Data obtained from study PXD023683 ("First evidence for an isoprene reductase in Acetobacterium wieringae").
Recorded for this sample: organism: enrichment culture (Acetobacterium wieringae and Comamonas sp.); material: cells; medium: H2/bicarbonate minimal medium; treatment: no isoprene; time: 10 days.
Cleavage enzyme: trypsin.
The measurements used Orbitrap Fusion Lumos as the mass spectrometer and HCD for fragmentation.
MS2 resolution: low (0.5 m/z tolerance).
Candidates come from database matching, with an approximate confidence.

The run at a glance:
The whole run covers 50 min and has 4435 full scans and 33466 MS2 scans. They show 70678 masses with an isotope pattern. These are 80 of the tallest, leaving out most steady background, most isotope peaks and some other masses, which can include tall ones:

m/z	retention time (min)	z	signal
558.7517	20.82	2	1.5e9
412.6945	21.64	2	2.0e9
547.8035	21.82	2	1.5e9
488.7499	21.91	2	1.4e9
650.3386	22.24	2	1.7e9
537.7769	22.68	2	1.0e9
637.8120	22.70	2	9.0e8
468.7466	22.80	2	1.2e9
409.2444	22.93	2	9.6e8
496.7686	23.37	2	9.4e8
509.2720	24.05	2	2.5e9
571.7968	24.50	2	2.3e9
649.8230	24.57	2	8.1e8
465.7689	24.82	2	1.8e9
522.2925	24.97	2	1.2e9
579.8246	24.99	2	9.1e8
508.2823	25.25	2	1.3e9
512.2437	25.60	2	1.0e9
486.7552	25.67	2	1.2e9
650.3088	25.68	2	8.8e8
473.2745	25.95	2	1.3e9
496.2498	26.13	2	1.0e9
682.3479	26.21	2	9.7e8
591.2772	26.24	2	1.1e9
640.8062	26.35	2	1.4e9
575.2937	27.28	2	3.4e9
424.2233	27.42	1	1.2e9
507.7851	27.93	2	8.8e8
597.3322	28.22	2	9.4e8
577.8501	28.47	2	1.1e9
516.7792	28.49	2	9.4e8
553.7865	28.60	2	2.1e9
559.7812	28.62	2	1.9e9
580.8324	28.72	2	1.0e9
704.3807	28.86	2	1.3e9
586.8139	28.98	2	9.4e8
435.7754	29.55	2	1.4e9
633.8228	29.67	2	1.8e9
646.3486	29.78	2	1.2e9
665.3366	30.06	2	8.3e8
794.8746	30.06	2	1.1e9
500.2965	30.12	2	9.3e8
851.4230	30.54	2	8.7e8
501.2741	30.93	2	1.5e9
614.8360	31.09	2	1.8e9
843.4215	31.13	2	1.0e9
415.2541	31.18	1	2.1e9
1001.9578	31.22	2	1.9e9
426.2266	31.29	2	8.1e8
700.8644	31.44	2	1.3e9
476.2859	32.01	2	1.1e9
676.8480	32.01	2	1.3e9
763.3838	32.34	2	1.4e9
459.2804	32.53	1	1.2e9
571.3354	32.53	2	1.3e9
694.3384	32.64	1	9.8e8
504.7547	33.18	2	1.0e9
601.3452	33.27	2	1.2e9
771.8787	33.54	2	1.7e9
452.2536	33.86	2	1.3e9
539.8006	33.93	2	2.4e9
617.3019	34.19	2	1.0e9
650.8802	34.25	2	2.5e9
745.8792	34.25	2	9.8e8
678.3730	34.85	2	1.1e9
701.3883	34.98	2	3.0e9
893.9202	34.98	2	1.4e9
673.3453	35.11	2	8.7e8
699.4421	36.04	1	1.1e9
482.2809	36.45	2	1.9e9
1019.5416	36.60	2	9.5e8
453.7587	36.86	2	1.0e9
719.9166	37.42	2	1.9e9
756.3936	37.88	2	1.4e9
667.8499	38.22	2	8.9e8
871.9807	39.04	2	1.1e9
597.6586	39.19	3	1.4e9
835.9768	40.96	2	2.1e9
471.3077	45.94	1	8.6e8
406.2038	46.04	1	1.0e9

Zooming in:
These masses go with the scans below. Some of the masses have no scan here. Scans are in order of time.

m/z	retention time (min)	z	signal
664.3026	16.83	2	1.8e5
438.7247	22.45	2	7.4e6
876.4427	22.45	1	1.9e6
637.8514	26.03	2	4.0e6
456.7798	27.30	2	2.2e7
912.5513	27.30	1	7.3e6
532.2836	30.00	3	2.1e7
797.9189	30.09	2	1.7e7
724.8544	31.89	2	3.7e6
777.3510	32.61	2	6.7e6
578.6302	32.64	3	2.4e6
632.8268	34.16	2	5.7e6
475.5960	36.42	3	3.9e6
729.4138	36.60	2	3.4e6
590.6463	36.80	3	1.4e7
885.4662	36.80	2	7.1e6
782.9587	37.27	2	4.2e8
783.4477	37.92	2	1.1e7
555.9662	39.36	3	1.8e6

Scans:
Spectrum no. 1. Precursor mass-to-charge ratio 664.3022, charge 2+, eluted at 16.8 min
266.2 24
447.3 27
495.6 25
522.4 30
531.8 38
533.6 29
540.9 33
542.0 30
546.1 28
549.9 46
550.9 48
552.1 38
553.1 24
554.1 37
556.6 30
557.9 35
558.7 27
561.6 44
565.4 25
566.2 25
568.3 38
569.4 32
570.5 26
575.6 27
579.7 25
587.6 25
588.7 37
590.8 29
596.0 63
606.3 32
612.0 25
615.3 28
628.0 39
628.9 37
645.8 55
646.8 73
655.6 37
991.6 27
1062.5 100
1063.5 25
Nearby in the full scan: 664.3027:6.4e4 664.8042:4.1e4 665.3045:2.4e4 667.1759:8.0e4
Suggested sequence: HKAEN(+0.98)GENGTGGR
Conf.: very low, 35%
Next best: HKAENGEN(+0.98)GTGGR, very low, 10%
These differ only in where the modification sits.
Peak identities for the leading candidate:
447.3,y5
991.6,y10
1062.5,y11
531.8,y11 2+
596.0,y12 2+
266.2,b2
655.6,parent-H2O 2+
1063.5,y11 iso1

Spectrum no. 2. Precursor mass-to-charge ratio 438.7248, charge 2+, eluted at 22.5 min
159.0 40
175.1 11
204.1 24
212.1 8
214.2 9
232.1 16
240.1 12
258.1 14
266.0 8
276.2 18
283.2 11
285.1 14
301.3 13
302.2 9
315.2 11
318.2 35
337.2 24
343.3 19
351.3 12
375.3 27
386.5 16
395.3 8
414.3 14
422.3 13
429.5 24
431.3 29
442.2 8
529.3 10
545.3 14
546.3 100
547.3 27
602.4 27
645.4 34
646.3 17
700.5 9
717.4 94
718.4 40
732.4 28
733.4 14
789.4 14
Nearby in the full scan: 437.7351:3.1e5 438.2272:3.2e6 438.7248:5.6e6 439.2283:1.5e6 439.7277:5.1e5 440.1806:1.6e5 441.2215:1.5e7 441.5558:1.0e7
Suggested sequence: SGSVDINGK
Conf.: very high, 99%
Peak identities:
318.2,y3
431.3,y4
546.3,y5
645.4,y6
732.4,y7
789.4,y8
395.3,y8 2+
232.1,b3
414.3,y4-NH3
529.3,y5-NH3
214.2,b3-H2O
204.1,y2 or a3
547.3,y5 iso1
646.3,y6 iso1
733.4,y7 iso1

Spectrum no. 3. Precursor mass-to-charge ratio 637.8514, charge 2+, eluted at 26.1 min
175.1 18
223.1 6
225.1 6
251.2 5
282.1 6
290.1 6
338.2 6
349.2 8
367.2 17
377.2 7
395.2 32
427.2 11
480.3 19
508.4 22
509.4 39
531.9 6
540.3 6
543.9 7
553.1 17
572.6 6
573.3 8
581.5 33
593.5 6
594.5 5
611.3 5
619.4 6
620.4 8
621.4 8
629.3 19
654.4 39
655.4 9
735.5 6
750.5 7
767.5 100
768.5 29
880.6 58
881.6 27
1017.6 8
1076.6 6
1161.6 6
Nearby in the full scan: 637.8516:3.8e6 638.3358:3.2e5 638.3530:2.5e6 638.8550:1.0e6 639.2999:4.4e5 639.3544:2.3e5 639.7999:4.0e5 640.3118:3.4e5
Suggested sequence: IGSHIINIHDR
Conf.: very high, 99%
Peak identities:
175.1,y1
290.1,y2
427.2,y3
540.3,y4
654.4,y5
767.5,y6
880.6,y7
1017.6,y8
509.4,y8 2+
553.1,y9 2+
1161.6,y10
581.5,y10 2+
395.2,b4
508.4,b5
621.4,b6
735.5,b7
750.5,y6-NH3
543.9,y9-H2O 2+
377.2,b4-H2O
367.2,a4
480.3,a5
655.4,y5 iso1
768.5,y6 iso1
881.6,y7 iso1

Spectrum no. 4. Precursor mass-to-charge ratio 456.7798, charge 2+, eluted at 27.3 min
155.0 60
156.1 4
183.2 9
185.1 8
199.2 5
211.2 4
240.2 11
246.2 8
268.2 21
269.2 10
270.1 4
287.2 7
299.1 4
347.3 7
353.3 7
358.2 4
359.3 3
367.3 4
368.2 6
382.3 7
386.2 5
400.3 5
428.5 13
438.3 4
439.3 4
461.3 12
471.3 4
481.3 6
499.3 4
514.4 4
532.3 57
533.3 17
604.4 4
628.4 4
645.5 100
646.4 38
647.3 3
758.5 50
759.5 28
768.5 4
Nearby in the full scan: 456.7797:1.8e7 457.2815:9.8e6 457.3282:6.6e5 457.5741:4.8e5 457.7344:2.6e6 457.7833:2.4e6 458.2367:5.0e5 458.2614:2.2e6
Suggested sequence: GPIIANTVK
Conf.: very high, 99%
Peak identities:
246.2,y2
347.3,y3
461.3,y4
532.3,y5
645.5,y6
758.5,y7
428.5,y8 2+
155.0,b2
268.2,b3
514.4,y5-H2O
628.4,y6-NH3
240.2,a3
353.3,a4
533.3,y5 iso1
646.4,y6 iso1
759.5,y7 iso1

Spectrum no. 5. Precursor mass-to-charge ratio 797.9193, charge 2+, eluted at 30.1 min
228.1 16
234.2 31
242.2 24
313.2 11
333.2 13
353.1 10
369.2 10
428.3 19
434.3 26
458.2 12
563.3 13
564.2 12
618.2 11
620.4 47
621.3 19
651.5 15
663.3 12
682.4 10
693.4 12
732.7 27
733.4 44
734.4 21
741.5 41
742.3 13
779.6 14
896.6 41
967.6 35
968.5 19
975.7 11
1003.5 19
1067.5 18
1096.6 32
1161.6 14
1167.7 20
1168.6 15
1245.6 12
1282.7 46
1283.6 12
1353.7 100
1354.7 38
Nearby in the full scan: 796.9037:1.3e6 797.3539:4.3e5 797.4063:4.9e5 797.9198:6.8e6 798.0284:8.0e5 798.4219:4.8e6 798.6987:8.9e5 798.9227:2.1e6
Suggested sequence: LKADAEAYLGETVSK
Conf.: very high, 99%
Peak identities:
234.2,y2
333.2,y3
434.3,y4
563.3,y5
620.4,y6
733.4,y7
896.6,y8
967.6,y9
1096.6,y10
1167.7,y11
1282.7,y12
1353.7,y13
741.5,y14 2+
242.2,b2
313.2,b3
428.3,b4
975.7,b9
1161.6,b11
682.4,b7-NH3
1245.6,b12-NH3
621.3,y6 iso1
734.4,y7 iso1
968.5,y9 iso1
1168.6,y11 iso1
1283.6,y12 iso1
1354.7,y13 iso1

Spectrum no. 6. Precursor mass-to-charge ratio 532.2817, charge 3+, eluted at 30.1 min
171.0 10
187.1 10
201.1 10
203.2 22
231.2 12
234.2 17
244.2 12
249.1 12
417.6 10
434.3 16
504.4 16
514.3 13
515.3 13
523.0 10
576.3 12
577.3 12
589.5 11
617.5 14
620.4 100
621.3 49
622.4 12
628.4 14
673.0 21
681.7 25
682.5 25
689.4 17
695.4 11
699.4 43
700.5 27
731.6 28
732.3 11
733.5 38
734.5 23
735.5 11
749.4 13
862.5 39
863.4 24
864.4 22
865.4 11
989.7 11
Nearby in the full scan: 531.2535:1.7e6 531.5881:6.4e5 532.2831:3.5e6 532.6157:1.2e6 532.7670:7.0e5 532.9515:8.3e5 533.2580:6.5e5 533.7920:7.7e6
Same neutral mass as scan 5, at another charge and at about the same time. Shared peaks include that scan's y2, y4, y6 and y7.
Suggested sequence: LKADAEAYLGETVSK
Conf.: high, 90%
Peak identities:
234.2,y2
434.3,y4
620.4,y6
733.5,y7
628.4,b6
699.4,b7
862.5,b8
681.7,b13 2+
621.3,y6 iso1
734.5,y7 iso1
863.4,b8 iso1

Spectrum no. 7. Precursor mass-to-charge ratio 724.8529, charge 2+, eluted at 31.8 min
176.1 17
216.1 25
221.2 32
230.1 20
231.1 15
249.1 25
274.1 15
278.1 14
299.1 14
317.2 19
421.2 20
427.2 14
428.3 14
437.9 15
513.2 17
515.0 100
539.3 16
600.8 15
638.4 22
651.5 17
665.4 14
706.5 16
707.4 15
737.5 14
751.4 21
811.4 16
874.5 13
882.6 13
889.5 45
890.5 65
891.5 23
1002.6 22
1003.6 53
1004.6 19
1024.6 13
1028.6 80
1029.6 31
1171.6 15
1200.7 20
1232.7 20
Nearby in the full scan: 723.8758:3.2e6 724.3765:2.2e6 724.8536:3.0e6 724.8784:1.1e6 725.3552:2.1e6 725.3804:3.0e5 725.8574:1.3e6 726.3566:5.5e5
Suggested sequence: FTGDPGHVVNFMK
Conf.: very high, 99%
Peak identities:
539.3,y4
638.4,y5
737.5,y6
874.5,y7
437.9,y7 2+
1028.6,y9
515.0,y9 2+
1200.7,y11
600.8,y11 2+
651.5,y12 2+
249.1,b2
421.2,b4
811.4,b8
1024.6,b10
1171.6,b11
221.2,a2
278.1,y2 or a3
1029.6,y9 iso1

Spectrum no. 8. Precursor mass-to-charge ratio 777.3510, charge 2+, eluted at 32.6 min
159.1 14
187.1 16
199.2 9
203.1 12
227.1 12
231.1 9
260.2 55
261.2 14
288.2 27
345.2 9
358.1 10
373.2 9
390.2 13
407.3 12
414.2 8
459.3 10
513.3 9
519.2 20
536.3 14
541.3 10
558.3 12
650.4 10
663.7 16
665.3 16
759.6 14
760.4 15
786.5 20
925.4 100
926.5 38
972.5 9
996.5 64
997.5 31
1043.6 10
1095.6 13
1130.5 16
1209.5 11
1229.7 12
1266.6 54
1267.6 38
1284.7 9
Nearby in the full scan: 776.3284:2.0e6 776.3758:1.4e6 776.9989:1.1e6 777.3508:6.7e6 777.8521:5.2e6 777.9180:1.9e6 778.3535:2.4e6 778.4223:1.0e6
Suggested sequence: TWGNVAPYEEMEK
Conf.: very high, 99%
Peak identities:
407.3,y3
536.3,y4
665.3,y5
925.4,y7
996.5,y8
1095.6,y9
1209.5,y10
1266.6,y11
288.2,b2
345.2,b3
459.3,b4
558.3,b5
390.2,y3-NH3
519.2,y4-NH3
541.3,b5-NH3
1130.5,b10-NH3
260.2,a2
159.1,imm W
926.5,y7 iso1
997.5,y8 iso1
1267.6,y11 iso1

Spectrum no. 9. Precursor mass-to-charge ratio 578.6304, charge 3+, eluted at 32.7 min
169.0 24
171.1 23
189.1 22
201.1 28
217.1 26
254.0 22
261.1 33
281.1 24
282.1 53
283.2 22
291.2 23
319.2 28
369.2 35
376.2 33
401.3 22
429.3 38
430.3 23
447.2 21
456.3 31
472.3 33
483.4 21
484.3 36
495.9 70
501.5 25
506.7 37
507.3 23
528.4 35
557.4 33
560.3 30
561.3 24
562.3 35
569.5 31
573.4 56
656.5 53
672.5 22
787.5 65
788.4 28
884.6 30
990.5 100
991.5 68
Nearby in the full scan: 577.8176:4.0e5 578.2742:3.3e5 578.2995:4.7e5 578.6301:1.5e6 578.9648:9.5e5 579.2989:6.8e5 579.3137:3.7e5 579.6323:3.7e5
Suggested sequence: TDPALFVPYDNPEKK
Conf.: high, 90%
Peak identities:
501.5,y4
447.2,y7 2+
990.5,y8
495.9,y8 2+
506.7,y13 3+
217.1,b2
560.3,b10 2+
483.4,y4-H2O
189.1,a2
991.5,y8 iso1

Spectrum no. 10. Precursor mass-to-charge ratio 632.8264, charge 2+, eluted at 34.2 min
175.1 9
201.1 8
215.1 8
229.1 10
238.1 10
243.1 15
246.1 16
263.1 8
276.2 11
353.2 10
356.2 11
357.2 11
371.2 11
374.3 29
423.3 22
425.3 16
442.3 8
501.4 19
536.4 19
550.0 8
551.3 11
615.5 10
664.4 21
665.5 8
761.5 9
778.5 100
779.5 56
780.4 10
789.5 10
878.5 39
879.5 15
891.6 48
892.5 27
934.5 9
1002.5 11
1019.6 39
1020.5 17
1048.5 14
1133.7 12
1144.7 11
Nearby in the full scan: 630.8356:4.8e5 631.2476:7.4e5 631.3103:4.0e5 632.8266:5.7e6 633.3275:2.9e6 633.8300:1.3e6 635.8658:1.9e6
Suggested sequence: MNQINQLFTR
Conf.: very high, 99%
Peak identities:
175.1,y1
276.2,y2
423.3,y3
536.4,y4
664.4,y5
778.5,y6
891.6,y7
1019.6,y8
1133.7,y9
246.1,b2
374.3,b3
761.5,y6-NH3
1002.5,y8-NH3
229.1,b2-NH3
356.2,b3-H2O
357.2,b3-NH3
665.5,y5 iso1
779.5,y6 iso1
892.5,y7 iso1
1020.5,y8 iso1

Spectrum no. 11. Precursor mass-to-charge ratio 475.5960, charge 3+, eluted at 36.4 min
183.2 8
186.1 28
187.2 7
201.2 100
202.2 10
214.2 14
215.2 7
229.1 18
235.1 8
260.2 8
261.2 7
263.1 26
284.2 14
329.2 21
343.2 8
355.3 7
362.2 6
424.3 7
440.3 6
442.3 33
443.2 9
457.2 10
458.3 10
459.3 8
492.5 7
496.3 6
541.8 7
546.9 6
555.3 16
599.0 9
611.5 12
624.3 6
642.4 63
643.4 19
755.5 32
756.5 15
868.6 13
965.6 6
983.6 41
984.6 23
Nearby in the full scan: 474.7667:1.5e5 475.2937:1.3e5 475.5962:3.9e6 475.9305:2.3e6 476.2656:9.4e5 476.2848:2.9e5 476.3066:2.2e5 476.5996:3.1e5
Suggested sequence: DLNVDLLSISAHK
Conf.: very high, 99%
Peak identities:
284.2,y2
355.3,y3
555.3,y5
642.4,y6
755.5,y7
868.6,y8
541.8,y10 2+
599.0,y11 2+
229.1,b2
343.2,b3
624.3,y6-H2O
201.2,a2
442.3,y4 or b4
983.6,y9 or b9
643.4,y6 iso1
756.5,y7 iso1

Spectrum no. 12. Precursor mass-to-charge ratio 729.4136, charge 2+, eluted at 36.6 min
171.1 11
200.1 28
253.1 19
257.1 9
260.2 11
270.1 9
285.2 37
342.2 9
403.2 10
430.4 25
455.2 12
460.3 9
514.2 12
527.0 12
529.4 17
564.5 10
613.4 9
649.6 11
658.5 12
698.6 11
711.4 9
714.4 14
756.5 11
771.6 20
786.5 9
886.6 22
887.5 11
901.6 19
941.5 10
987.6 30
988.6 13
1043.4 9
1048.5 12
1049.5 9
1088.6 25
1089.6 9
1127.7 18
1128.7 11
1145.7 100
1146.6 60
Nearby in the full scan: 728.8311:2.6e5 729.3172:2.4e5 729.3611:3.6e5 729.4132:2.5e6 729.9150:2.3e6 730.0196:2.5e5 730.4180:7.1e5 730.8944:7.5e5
Suggested sequence: AAGIGTTDLEVGILK
Conf.: very high, 99%
Peak identities:
260.2,y2
430.4,y4
529.4,y5
658.5,y6
771.6,y7
886.6,y8
987.6,y9
1088.6,y10
1145.7,y11
200.1,b3
1127.7,y11-H2O
285.2,a4
342.2,a5
887.5,y8 iso1
988.6,y9 iso1
1089.6,y10 iso1
1146.6,y11 iso1

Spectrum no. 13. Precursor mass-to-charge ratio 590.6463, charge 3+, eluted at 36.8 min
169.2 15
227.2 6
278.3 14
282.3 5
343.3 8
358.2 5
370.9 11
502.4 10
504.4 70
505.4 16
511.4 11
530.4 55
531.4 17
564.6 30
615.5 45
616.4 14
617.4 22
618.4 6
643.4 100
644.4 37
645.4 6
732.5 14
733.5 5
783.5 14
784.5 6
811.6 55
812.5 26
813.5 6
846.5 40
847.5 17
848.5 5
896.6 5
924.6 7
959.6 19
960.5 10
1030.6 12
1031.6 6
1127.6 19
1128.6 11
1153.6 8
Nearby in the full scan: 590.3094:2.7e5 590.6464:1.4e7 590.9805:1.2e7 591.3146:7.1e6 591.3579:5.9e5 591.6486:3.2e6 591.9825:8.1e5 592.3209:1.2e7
Suggested sequence: REPFIPAINDIPEMK
Conf.: very high, 99%
Peak identities:
278.3,y2
504.4,y4
617.4,y5
732.5,y6
846.5,y7
959.6,y8
1030.6,y9
1127.6,y10
564.6,y10 2+
530.4,b4
643.4,b5
370.9,b6 2+
811.6,b7
924.6,b8
1153.6,b10
502.4,a4
615.5,a5
783.5,a7
896.6,a8
505.4,y4 iso1
531.4,b4 iso1
618.4,y5 iso1
644.4,b5 iso1
733.5,y6 iso1
847.5,y7 iso1
960.5,y8 iso1
1031.6,y9 iso1
1128.6,y10 iso1

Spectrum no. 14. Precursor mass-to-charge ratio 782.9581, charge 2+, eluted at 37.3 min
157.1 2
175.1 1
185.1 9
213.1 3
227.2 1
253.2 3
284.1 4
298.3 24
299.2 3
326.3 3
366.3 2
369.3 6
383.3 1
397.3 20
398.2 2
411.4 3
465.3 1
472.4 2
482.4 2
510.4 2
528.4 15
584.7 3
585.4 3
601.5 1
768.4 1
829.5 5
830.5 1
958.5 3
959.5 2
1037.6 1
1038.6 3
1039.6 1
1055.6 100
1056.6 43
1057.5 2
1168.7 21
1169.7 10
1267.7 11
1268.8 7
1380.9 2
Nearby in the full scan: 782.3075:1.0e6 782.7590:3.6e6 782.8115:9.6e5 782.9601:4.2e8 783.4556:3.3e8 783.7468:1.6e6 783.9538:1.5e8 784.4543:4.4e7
Suggested sequence: ALIVLPENNEAIIR
Conf.: very high, 99%
Peak identities:
175.1,y1
472.4,y4
601.5,y5
829.5,y7
958.5,y8
1055.6,y9
528.4,y9 2+
1168.7,y10
1267.7,y11
185.1,b2
298.3,b3
397.3,b4
510.4,b5
383.3,y3-H2O
1037.6,y9-H2O
1038.6,y9-NH3
369.3,a4
398.2,b4 iso1
830.5,y7 iso1
959.5,y8 iso1
1039.6,y9-NH3 iso1
1056.6,y9 iso1
1169.7,y10 iso1
1268.8,y11 iso1

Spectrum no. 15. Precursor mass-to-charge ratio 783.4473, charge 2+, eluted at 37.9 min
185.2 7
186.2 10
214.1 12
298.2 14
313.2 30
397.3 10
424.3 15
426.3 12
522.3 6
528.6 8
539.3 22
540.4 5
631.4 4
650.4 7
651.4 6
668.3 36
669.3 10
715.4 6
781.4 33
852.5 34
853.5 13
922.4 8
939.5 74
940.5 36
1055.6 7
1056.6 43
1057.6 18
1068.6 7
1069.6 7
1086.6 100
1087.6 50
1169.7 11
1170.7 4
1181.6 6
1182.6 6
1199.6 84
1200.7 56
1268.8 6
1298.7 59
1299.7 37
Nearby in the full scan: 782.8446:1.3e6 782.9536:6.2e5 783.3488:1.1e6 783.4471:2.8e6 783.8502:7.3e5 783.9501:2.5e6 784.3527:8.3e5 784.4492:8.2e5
Suggested sequence: ALIVLPEN(+0.98)NEAIIR
Conf.: low, 45%
Next best: ALIVLPENN(+0.98)EAIIR, very low, 5%
These differ only in where the modification sits.
Peak identities for the leading candidate:
715.4,y6
1056.6,y9
528.6,y9 2+
1169.7,y10
1268.8,y11
185.2,b2
298.2,b3
397.3,b4
1057.6,y9 iso1
1170.7,y10 iso1

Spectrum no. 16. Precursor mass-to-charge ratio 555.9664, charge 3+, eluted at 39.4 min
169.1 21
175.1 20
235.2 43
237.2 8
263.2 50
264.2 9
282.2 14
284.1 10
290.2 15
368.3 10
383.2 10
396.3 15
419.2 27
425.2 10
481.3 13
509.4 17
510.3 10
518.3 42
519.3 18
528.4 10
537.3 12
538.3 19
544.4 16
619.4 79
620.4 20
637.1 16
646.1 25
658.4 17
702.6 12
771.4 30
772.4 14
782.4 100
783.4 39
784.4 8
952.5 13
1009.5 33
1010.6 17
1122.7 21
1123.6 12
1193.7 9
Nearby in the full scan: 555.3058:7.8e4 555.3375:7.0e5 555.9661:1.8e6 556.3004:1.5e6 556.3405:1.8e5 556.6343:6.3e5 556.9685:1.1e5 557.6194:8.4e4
Suggested sequence: VYIPALGGIYTVEDR
Conf.: very high, 99%
Peak identities:
175.1,y1
290.2,y2
419.2,y3
518.3,y4
619.4,y5
782.4,y6
952.5,y8
1009.5,y9
1122.7,y10
1193.7,y11
646.1,y12 2+
702.6,y13 2+
263.2,b2
237.2,b4 2+
544.4,b5
771.4,b8
637.1,y12-H2O 2+
235.2,a2
519.3,y4 iso1
620.4,y5 iso1
772.4,b8 iso1
783.4,y6 iso1
1010.6,y9 iso1
1123.6,y10 iso1

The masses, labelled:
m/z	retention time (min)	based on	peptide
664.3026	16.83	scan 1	HKAEN(+0.98)GENGTGGR (only a guess)
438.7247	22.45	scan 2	SGSVDINGK
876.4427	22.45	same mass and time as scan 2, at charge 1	SGSVDINGK
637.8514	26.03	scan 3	IGSHIINIHDR
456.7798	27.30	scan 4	GPIIANTVK
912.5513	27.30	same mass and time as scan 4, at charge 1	GPIIANTVK
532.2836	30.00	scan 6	LKADAEAYLGETVSK
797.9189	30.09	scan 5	LKADAEAYLGETVSK
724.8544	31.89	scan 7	FTGDPGHVVNFMK
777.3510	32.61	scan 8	TWGNVAPYEEMEK
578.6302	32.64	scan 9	TDPALFVPYDNPEKK
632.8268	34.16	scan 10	MNQINQLFTR
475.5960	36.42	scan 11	DLNVDLLSISAHK
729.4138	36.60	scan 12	AAGIGTTDLEVGILK
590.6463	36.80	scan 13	REPFIPAINDIPEMK
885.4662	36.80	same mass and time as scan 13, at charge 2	REPFIPAINDIPEMK
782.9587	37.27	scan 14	ALIVLPENNEAIIR
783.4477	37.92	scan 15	ALIVLPEN(+0.98)NEAIIR (only a guess)
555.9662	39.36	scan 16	VYIPALGGIYTVEDR